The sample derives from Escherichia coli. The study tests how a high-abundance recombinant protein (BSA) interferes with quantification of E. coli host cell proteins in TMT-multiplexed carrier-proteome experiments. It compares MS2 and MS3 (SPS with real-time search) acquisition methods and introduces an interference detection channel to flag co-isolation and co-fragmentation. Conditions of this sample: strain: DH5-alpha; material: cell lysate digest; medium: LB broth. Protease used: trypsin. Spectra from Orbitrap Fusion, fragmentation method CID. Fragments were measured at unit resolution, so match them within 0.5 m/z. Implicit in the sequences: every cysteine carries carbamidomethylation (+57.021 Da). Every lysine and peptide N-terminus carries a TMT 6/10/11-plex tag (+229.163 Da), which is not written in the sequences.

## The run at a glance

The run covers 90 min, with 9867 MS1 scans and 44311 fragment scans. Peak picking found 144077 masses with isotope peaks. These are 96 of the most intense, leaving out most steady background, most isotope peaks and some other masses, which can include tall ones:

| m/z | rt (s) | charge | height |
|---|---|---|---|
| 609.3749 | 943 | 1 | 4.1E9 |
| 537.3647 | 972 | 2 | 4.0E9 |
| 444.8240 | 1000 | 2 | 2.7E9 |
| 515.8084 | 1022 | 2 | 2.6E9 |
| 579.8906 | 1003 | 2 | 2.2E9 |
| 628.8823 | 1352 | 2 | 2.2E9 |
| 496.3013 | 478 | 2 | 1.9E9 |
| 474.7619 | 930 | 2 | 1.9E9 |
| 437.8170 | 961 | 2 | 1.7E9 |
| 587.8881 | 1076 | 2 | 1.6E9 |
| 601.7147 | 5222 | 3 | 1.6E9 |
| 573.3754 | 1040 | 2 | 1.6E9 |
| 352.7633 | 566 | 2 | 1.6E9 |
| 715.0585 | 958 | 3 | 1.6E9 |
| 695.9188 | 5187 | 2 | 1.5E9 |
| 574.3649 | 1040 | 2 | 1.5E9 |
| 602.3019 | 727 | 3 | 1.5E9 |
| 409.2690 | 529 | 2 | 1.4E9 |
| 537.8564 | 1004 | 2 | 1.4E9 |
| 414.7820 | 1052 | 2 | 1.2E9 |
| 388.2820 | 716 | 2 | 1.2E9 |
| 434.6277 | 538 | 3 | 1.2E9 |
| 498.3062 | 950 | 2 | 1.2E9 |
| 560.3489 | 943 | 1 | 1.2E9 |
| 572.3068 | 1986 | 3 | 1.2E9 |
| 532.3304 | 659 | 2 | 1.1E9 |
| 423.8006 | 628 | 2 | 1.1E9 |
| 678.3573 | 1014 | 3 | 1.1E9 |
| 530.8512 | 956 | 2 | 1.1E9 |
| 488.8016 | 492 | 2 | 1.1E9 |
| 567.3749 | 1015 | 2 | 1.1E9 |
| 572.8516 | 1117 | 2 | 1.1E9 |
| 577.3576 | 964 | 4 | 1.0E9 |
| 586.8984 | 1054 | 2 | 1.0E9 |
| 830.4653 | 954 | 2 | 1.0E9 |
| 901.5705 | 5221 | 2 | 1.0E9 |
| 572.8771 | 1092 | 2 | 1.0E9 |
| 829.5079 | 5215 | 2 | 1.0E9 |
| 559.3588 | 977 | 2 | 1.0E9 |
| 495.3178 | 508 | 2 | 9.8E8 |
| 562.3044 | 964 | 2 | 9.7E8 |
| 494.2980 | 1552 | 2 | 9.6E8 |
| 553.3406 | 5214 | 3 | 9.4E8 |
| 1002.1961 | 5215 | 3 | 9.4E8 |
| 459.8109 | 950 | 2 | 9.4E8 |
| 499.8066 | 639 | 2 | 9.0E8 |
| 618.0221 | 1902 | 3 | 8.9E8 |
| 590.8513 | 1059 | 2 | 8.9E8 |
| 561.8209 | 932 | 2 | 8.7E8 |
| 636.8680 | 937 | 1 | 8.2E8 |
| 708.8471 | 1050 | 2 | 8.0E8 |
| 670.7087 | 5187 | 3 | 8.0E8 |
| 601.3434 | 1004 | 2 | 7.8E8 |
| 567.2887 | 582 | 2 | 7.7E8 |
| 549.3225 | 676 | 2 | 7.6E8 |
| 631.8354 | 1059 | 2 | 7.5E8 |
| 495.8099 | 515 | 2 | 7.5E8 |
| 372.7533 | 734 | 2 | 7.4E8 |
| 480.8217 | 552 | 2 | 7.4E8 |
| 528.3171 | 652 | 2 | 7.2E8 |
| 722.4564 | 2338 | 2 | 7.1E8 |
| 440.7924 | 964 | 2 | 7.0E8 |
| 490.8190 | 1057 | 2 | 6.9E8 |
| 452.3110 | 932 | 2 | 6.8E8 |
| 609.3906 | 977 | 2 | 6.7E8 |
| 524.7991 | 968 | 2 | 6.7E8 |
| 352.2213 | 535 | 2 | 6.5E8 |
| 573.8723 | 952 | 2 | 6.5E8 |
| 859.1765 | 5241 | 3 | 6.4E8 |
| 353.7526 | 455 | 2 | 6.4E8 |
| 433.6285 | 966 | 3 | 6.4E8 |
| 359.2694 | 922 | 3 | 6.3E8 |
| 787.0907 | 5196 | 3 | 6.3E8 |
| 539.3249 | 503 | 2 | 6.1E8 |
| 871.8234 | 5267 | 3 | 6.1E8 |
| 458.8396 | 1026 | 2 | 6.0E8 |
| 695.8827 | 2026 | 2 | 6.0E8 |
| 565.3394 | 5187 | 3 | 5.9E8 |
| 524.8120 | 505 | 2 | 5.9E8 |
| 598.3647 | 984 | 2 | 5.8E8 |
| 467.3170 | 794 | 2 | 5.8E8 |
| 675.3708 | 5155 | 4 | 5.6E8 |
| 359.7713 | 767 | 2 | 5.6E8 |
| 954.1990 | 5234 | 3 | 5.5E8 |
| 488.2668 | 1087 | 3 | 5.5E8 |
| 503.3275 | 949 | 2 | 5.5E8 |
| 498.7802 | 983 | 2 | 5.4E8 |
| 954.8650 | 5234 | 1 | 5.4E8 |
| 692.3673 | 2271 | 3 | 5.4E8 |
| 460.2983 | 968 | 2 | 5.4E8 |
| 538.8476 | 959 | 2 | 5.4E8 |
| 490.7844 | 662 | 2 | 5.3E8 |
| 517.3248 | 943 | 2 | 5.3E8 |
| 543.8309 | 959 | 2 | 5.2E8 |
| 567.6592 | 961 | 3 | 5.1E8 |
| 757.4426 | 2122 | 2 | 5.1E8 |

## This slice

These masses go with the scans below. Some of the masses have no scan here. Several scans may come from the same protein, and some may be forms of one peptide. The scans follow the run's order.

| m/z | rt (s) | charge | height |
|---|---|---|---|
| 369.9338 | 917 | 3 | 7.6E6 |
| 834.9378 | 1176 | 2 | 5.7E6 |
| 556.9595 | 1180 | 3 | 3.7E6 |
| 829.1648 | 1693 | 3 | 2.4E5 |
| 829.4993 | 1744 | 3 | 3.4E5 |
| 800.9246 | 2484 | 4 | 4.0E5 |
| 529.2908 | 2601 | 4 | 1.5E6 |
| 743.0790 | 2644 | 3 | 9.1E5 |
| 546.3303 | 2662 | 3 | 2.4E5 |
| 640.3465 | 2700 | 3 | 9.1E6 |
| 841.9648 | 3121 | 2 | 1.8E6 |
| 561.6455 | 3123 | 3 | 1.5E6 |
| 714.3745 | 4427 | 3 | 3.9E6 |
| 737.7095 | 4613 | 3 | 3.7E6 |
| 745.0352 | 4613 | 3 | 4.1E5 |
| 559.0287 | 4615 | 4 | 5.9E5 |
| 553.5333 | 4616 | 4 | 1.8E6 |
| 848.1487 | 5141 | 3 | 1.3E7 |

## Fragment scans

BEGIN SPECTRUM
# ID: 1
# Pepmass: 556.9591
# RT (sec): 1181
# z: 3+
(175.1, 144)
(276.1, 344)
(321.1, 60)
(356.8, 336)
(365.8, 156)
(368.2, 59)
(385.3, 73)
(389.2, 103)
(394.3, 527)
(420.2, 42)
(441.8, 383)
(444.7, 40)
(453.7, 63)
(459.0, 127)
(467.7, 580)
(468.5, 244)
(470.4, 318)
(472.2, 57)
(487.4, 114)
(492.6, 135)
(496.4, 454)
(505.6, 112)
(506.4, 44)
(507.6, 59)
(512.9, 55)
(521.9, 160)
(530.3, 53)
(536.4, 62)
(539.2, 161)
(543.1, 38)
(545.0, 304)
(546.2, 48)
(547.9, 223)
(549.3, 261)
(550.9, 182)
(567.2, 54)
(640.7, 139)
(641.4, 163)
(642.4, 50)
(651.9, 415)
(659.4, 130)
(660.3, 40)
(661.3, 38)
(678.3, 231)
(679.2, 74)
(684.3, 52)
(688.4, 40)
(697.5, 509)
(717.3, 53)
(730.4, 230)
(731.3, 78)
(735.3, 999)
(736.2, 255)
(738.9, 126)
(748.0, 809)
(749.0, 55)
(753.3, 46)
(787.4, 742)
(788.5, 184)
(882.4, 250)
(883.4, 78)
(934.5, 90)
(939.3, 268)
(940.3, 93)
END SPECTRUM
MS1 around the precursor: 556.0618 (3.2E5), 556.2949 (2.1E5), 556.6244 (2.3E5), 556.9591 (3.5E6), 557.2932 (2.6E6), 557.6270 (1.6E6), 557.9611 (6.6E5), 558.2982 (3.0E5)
Marked peaks:
175.1  y1
276.1  y2
365.8  b6²⁺
368.2  y6²⁺
385.3  b7-H2O²⁺
389.2  y3
394.3  b7²⁺
441.8  y7²⁺
467.7  b8²⁺
470.4  y8²⁺
487.4  b9-H2O²⁺ or b3
496.4  b9²⁺
505.6  y9²⁺
530.3  a4
549.3  y4
550.9  parent-H2O³⁺
640.7  b11²⁺
659.4  b5
678.3  y5
679.2  y5 M+1
688.4  b12-H2O²⁺
697.5  b12²⁺
717.3  y6-H2O
730.4  b6
731.3  b6 M+1
735.3  y6
736.2  y6 M+1
738.9  b13-H2O²⁺
748.0  b13²⁺
787.4  b7
788.5  b7 M+1
882.4  y7
883.4  y7 M+1
934.5  b8
939.3  y8
940.3  y8 M+1
Rank 1: VTGATAGFGECITR - firm
Protein: NADP-dependent 3-hydroxy acid dehydrogenase YdfG (ydfG, P39831)

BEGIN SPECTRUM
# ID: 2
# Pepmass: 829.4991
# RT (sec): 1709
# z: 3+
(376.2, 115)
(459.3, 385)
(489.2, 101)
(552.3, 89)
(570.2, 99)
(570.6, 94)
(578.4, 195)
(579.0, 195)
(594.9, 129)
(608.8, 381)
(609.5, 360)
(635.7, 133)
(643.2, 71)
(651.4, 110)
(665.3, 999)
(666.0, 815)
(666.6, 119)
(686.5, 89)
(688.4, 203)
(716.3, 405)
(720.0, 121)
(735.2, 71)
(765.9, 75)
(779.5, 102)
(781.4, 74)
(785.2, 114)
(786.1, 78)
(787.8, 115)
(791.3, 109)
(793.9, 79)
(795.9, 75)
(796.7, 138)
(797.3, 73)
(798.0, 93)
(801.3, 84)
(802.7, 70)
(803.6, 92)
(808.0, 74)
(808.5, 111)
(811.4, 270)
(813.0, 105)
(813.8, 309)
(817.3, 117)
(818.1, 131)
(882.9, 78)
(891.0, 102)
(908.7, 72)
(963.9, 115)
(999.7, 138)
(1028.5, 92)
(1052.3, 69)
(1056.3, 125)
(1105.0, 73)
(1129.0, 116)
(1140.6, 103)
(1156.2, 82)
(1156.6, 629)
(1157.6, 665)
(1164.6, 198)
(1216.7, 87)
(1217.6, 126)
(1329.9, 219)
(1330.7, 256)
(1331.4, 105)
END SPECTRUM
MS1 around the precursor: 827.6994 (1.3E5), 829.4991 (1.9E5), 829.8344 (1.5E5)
Marked peaks:
376.2  y1
459.3  b4²⁺
489.2  y2
552.3  b6²⁺
608.8  b7²⁺
635.7  y9²⁺
665.3  b8²⁺
688.4  y4
802.7  b3
891.0  b12-H2O²⁺
999.7  b14²⁺ or b5-NH3
1056.3  b15²⁺
1157.6  y8
1216.7  b7
1329.9  b8
Rank 1: SKQDVSLLPEN(+0.98)QQALK - tentative or SKQDVSLLPENQ(+0.98)QALK - speculative or SKQDVSLLPENQQALK selected as M+1 - speculative
A deamidated peptide is hard to tell from a heavier isotope of the unmodified one.
Protein: Transcriptional regulatory protein BtsR (btsR, P0DUE6)

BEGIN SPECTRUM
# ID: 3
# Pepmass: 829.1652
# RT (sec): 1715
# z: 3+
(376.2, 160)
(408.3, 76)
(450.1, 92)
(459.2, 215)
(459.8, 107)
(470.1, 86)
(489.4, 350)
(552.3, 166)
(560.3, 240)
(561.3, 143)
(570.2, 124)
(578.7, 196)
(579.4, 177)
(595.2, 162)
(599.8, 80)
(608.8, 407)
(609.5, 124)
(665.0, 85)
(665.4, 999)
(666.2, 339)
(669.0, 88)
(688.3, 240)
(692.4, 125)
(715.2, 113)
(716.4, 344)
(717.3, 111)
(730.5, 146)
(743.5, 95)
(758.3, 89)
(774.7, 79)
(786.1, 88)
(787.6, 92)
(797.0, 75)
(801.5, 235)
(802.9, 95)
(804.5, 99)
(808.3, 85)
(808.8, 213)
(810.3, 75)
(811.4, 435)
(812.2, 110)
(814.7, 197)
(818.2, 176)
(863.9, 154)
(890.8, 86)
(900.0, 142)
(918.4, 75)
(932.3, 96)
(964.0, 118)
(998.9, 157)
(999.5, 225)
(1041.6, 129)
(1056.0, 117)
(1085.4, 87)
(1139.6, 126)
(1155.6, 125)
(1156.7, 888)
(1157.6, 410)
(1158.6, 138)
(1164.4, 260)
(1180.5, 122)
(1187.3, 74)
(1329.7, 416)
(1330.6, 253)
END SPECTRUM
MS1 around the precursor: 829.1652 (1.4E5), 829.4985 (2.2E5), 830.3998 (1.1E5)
Marked peaks:
376.2  y1
459.2  b4²⁺
489.4  y2
552.3  b6²⁺
560.3  y3
578.7  y8²⁺
599.8  b7-H2O²⁺
608.8  b7²⁺
665.4  b8²⁺
688.3  y4
900.0  b12²⁺
964.0  b13²⁺
998.9  b14²⁺
1041.6  y7-H2O
1056.0  b15²⁺
1085.4  y15²⁺ or b6-H2O
1156.7  y8
1157.6  y8 M+1
1329.7  b8
1330.6  b8 M+1
Rank 1: SKQDVSLLPENQQALK - firm
Protein: Transcriptional regulatory protein BtsR (btsR, P0DUE6)

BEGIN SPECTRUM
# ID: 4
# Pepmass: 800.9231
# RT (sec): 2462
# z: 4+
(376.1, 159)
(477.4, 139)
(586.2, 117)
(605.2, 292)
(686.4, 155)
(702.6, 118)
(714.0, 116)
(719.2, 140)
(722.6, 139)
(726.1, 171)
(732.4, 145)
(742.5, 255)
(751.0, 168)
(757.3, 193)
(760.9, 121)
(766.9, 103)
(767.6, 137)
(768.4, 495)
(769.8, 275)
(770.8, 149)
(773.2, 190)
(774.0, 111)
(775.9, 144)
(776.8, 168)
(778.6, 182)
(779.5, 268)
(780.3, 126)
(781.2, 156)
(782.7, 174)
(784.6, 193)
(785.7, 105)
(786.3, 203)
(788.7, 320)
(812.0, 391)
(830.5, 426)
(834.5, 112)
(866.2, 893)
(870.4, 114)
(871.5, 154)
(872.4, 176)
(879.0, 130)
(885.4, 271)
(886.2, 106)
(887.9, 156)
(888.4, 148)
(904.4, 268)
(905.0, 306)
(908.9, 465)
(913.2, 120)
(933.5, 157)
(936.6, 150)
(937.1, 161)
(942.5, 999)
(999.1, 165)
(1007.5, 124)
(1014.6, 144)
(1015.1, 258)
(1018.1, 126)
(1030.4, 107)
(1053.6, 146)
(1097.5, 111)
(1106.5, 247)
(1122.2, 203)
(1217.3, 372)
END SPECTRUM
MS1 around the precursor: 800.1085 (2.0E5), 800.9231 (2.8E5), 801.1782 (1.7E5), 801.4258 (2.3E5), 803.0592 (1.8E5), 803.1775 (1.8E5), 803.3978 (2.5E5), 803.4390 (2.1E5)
Marked peaks:
376.1  y1
477.4  y2
605.2  y4
768.4  y5
812.0  b22³⁺
866.2  b23³⁺
879.0  y15²⁺ or b15-H2O²⁺
887.9  b15²⁺
908.9  b25³⁺
936.6  b16²⁺
942.5  b26³⁺
1018.1  b17²⁺
1053.6  b18²⁺
1217.3  b22²⁺
Rank 1: NHGHIINIGSTAGSWPYAGGNVYGATK - good
Protein: NADP-dependent 3-hydroxy acid dehydrogenase YdfG (ydfG, P39831)

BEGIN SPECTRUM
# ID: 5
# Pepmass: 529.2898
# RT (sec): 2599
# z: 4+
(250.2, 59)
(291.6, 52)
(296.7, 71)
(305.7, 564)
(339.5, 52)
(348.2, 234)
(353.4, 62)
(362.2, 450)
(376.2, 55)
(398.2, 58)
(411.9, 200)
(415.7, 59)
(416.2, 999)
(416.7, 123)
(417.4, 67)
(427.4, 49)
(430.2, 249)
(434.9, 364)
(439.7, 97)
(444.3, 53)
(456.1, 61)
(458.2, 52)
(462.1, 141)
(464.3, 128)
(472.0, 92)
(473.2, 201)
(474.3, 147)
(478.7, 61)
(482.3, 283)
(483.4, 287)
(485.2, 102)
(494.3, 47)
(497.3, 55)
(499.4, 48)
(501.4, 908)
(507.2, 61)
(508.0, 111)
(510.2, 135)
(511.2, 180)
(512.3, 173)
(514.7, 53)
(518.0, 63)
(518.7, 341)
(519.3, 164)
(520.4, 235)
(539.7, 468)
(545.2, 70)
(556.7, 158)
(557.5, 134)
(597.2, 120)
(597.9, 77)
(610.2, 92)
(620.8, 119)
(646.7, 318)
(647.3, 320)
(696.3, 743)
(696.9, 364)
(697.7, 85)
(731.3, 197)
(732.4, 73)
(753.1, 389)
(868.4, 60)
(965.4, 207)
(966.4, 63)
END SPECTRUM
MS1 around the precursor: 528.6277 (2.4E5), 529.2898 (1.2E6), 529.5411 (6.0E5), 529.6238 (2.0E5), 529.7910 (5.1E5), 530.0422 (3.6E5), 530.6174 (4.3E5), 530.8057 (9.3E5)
Marked peaks:
305.7  b3²⁺
362.2  b4²⁺
411.9  b5²⁺
434.9  y7²⁺
462.1  b10³⁺
482.3  b2
483.4  y8²⁺
518.7  b7²⁺
539.7  y9²⁺
545.2  y4
597.2  y10²⁺
610.2  b3
646.7  y11²⁺
696.3  y12²⁺
731.3  y6
732.4  y6 M+1
753.1  y13²⁺
868.4  y7
965.4  y8
966.4  y8 M+1
Rank 1: DHQIVVDIPHGEAWLR - firm
Protein: NAD(P)H-flavin reductase (fre, P0AEN3)

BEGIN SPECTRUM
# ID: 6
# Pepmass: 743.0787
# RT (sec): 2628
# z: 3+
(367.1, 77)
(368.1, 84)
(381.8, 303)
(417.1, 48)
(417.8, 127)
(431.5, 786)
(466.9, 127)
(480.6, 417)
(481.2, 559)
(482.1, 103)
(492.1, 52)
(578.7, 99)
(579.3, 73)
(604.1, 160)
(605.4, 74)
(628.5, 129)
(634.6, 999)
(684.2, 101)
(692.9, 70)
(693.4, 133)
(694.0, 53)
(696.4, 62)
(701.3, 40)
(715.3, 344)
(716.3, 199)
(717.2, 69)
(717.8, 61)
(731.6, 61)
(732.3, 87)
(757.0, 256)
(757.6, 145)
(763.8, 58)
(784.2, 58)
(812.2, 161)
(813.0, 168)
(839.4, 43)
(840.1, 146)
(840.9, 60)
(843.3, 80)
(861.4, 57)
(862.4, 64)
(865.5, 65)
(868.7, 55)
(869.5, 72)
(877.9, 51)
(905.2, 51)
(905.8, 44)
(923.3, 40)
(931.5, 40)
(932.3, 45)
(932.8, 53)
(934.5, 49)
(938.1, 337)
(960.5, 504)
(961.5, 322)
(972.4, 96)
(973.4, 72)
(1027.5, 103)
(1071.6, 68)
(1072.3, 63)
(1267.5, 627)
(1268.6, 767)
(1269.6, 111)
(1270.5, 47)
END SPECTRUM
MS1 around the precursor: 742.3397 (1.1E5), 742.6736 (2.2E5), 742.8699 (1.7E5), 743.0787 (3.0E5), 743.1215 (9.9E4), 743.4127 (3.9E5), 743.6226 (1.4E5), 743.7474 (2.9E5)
Marked peaks:
367.1  b1
381.8  b5²⁺
431.5  b6²⁺
481.2  b7²⁺
578.7  b9²⁺
628.5  b10²⁺
634.6  y11²⁺
693.4  b11²⁺
715.3  y6
716.3  y6 M+1
757.0  b12²⁺
843.3  y7
861.4  b6
960.5  b7
961.5  b7 M+1
972.4  y8
973.4  y8 M+1
1027.5  b17²⁺
1071.6  y9
1267.5  y11
Rank 1: HPGLQVVPVVEQPEAGWR - firm
Protein: NAD(P)H-flavin reductase (fre, P0AEN3)

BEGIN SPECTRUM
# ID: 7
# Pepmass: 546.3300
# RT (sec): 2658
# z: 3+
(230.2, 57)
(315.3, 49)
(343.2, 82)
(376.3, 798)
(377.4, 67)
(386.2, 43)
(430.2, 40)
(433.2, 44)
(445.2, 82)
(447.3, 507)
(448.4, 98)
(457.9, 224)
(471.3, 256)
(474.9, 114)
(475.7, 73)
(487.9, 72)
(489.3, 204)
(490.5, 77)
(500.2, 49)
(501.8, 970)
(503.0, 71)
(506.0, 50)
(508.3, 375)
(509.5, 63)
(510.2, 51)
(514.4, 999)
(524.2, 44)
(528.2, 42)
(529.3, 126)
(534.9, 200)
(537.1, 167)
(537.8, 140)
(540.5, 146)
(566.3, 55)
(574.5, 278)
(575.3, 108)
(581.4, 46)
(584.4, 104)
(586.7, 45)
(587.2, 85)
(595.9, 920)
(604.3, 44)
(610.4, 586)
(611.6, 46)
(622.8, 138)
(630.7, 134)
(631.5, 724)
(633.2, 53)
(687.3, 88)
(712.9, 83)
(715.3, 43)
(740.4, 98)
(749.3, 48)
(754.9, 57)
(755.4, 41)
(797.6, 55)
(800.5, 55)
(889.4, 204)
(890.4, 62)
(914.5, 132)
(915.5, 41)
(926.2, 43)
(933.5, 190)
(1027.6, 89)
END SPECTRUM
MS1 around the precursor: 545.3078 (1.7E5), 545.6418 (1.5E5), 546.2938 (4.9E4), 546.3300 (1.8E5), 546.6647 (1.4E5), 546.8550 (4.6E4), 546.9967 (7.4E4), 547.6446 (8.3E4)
Marked peaks:
315.3  a1
343.2  b1
376.3  y1
377.4  y1 M+1
447.3  y2
448.4  y2 M+1
457.9  b7²⁺
471.3  b3
514.4  b8²⁺
595.9  b9²⁺
610.4  y3
611.6  y3 M+1
631.5  b10²⁺
687.3  b5
800.5  b6
914.5  b7
915.5  b7 M+1
1027.6  b8
Rank 1: IGASEINLYAK - firm
Protein: NAD(P)H-flavin reductase (fre, P0AEN3)

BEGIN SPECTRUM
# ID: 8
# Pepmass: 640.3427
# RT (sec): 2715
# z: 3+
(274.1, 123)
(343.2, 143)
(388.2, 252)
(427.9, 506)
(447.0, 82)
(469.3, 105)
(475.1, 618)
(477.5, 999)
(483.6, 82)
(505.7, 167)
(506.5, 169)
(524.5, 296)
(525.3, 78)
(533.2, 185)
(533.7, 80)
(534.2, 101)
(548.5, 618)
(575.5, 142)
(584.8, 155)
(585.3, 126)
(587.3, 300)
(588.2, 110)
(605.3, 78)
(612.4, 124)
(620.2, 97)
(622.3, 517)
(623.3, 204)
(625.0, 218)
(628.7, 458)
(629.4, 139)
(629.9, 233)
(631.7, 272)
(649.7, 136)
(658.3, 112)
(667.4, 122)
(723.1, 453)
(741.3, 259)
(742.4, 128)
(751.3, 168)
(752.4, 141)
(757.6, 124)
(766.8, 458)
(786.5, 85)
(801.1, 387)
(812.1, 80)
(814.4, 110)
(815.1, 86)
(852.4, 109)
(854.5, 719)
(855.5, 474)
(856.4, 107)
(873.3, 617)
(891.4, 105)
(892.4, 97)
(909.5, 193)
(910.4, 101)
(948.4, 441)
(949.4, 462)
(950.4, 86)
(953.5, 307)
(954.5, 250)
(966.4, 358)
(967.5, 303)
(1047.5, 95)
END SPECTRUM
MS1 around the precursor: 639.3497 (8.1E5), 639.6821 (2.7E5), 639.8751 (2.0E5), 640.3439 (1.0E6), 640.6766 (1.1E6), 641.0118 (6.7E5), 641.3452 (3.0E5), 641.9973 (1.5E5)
Marked peaks:
274.1  y2
388.2  y3
475.1  y4
483.6  y9²⁺
505.7  b8²⁺
533.2  y10²⁺
584.8  b10²⁺
587.3  b3
588.2  b3 M+1
605.3  y5-NH3
622.3  y5
623.3  y5 M+1
723.1  b12²⁺
741.3  b5
742.4  b5 M+1
751.3  y6
766.8  b13²⁺
814.4  b14-H2O²⁺
852.4  y7
854.5  b6
855.5  b6 M+1
873.3  b15²⁺
891.4  y8-H2O
909.5  y8
910.4  y8 M+1
953.5  b7
966.4  y9
1047.5  y10-H2O
Rank 1: DIEPGLVGGTEFSNVR - firm
Protein: NADP-dependent 3-hydroxy acid dehydrogenase YdfG (ydfG, P39831)

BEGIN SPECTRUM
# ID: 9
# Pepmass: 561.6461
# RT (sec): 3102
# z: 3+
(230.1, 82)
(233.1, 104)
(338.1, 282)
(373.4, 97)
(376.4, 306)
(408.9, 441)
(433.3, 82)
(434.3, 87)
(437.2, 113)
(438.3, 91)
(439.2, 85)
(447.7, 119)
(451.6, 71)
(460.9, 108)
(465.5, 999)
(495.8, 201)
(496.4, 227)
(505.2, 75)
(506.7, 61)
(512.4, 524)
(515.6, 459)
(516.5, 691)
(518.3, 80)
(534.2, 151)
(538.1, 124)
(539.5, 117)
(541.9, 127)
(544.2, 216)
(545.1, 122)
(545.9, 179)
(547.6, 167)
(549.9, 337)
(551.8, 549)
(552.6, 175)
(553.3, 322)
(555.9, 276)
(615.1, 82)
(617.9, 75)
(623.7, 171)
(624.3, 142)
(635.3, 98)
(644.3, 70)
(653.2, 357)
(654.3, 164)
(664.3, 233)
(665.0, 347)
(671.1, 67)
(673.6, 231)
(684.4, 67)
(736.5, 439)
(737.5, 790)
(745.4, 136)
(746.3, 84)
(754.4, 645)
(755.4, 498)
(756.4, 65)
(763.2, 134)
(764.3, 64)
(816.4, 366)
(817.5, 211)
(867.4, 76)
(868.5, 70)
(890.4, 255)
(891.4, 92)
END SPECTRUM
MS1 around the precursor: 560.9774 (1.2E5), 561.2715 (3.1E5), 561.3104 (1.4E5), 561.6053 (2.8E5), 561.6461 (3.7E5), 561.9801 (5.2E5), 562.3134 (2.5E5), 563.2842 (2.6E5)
Marked peaks:
338.1  y2
408.9  b6²⁺
434.3  y7²⁺
437.2  y3
465.5  b7²⁺
506.7  b8-H2O²⁺
515.6  b8²⁺
534.2  y9²⁺
538.1  y4
555.9  parent-H2O³⁺
623.7  b10²⁺
635.3  y5-H2O
653.2  y5
654.3  y5 M+1
673.6  b11²⁺
745.4  b5
746.3  b5 M+1
754.4  y6
816.4  b6
817.5  b6 M+1
867.4  y7
Rank 1: VTSVEAITDTVYR - firm
Protein: NAD(P)H-flavin reductase (fre, P0AEN3)

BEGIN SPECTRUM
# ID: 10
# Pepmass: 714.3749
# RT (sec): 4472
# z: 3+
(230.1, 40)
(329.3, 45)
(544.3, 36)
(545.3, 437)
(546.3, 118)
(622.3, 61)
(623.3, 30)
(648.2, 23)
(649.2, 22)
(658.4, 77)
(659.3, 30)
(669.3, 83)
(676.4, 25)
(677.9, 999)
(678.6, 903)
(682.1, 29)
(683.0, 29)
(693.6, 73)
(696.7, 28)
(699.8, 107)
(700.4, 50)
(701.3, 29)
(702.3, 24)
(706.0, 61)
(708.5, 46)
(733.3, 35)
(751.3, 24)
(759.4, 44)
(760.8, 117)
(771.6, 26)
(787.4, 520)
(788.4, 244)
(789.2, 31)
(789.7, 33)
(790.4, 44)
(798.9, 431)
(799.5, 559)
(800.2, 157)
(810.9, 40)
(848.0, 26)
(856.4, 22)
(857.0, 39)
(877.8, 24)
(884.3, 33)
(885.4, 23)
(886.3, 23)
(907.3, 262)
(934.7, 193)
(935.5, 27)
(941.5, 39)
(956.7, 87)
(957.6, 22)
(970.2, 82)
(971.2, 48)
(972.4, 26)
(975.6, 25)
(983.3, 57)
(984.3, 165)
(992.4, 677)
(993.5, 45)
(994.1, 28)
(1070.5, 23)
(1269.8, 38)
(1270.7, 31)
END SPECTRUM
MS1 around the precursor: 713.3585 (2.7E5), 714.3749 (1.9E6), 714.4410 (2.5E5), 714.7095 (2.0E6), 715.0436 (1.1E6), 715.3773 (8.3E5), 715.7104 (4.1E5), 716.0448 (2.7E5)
Marked peaks:
329.3  b1
544.3  y10²⁺
545.3  b3
546.3  b3 M+1
622.3  y5
623.3  y5 M+1
658.4  b4
659.3  b4 M+1
669.3  y13-NH3²⁺ or y13-H2O²⁺
677.9  y13²⁺
760.8  b13²⁺
787.4  b5
788.4  b5 M+1
798.9  y15²⁺
907.3  y17²⁺
934.7  b16²⁺
941.5  b7
984.3  b17²⁺
Rank 1: VTDIEPGLVGGTEFSNVR, carrying a sodium ion in place of a proton (+21.982 Da) at an undetermined site - good
Protein: NADP-dependent 3-hydroxy acid dehydrogenase YdfG (ydfG, P39831)

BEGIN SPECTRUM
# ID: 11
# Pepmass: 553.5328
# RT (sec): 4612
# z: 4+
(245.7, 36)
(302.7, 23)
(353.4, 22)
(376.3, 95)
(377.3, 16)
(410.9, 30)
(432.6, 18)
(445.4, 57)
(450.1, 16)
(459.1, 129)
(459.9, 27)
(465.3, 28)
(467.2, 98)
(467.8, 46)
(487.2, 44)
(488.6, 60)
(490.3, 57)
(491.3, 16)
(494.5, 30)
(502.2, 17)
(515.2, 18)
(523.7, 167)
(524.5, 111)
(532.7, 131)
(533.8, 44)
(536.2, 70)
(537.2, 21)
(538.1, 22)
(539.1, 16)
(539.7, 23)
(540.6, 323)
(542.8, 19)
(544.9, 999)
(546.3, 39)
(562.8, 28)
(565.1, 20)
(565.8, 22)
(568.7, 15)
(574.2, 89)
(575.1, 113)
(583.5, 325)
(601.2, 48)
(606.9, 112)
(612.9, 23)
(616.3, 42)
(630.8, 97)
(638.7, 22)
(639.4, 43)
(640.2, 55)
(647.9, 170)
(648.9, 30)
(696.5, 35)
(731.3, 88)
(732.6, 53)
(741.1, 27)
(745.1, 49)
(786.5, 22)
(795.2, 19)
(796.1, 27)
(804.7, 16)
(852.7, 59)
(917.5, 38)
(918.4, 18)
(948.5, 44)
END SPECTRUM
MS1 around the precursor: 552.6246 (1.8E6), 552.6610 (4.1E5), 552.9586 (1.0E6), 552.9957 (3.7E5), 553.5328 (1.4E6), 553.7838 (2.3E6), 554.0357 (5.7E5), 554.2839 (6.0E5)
Marked peaks:
376.3  y1
377.3  y1 M+1
467.2  y6²⁺
487.2  b3
490.3  y2
491.3  y2 M+1
523.7  b7²⁺ or y7-H2O²⁺
532.7  y7²⁺
574.2  b8²⁺
583.5  y8²⁺
616.3  b4
630.8  b9-H2O²⁺
647.9  y9²⁺
696.5  b10²⁺
731.3  b5
917.5  b6
918.4  b6 M+1
Rank 1: ASVEDWETMIDTNNK - firm
Protein: NADP-dependent 3-hydroxy acid dehydrogenase YdfG (ydfG, P39831)

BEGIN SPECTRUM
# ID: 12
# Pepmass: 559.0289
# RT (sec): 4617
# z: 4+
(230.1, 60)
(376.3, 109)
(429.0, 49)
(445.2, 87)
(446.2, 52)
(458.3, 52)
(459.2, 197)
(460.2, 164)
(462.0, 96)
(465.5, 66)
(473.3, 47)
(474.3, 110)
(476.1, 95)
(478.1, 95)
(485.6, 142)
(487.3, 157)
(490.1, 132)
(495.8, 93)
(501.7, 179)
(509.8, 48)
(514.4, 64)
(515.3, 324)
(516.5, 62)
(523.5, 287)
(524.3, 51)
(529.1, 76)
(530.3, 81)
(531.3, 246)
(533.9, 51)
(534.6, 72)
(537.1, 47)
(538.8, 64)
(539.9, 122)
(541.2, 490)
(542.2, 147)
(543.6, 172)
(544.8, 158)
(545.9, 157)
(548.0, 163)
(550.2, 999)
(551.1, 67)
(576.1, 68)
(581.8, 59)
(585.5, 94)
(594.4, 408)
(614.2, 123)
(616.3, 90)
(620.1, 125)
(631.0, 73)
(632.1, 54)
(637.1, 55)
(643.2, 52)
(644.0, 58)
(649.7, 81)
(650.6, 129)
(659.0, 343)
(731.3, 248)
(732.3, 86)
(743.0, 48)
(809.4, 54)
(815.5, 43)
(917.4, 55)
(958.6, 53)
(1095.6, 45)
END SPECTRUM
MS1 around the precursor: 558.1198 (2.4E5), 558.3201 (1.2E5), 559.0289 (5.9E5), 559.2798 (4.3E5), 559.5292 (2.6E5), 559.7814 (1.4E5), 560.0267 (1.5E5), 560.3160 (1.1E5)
Compared with scan 11, this peptide measures about 21.98 Da heavier. The peaks in common include that scan's b3, b4, b5, b6, y1 and y2. Shifted by that mass, divided by the ion's charge: scan 11's y6²⁺ to 478.1, y7²⁺ to 543.6, y8²⁺ to 594.4, y9²⁺ to 659.0.
Marked peaks:
376.3  y1
459.2  a3 or b6²⁺
473.3  y2-NH3
478.1  y6²⁺
487.3  b3
490.1  y2
543.6  y7²⁺
585.5  y8-H2O²⁺
594.4  y8²⁺
616.3  b4
659.0  y9²⁺
731.3  b5
732.3  b5 M+1
809.4  y11²⁺
815.5  b12²⁺
917.4  b6
Rank 1: ASVEDWETMIDTNNK with a sodium ion in place of a proton (+21.982 Da); the site is not settled - good
Protein: NADP-dependent 3-hydroxy acid dehydrogenase YdfG (ydfG, P39831)

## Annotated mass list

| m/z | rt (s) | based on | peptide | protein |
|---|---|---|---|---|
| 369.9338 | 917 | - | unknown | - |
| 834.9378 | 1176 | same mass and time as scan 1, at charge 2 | VTGATAGFGECITR | ydfG |
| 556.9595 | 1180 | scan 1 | VTGATAGFGECITR | ydfG |
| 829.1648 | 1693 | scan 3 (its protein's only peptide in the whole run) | SKQDVSLLPENQQALK | btsR (rests on one peptide) |
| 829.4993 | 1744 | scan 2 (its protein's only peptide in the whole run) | SKQDVSLLPEN(+0.98)QQALK (uncertain) | btsR (rests on one peptide) |
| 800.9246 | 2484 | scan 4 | NHGHIINIGSTAGSWPYAGGNVYGATK | ydfG |
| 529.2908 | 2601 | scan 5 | DHQIVVDIPHGEAWLR | fre |
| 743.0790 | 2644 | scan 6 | HPGLQVVPVVEQPEAGWR | fre |
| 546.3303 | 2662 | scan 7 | IGASEINLYAK | fre |
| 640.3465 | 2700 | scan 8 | DIEPGLVGGTEFSNVR | ydfG |
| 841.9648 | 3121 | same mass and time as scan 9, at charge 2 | VTSVEAITDTVYR | fre |
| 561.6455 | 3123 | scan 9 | VTSVEAITDTVYR | fre |
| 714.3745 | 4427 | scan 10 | VTDIEPGLVGGTEFSNVR with a sodium ion in place of a proton (+21.982 Da) (unlocalised) | ydfG |
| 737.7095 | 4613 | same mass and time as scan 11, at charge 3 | ASVEDWETMIDTNNK | ydfG |
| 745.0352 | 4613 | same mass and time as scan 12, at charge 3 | ASVEDWETMIDTNNK plus a sodium ion in place of a proton (+21.982 Da), site not determined | ydfG |
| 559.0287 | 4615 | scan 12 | ASVEDWETMIDTNNK with a sodium ion in place of a proton (+21.982 Da); the site is not settled | ydfG |
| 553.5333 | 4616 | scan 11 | ASVEDWETMIDTNNK | ydfG |
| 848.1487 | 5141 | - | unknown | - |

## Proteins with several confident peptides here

- Scans 1, 4, 8, 10, 11 and 12: 5 peptides of NADP-dependent 3-hydroxy acid dehydrogenase YdfG (ydfG, P39831). These scans cover residues 5-18, 94-108, 125-151 and 172-189 of its 248 residues.
- Scans 5, 6, 7 and 9: 4 peptides of NAD(P)H-flavin reductase (fre, P0AEN3). These scans cover residues 8-20, 65-75, 84-99 and 159-176 of its 233 residues.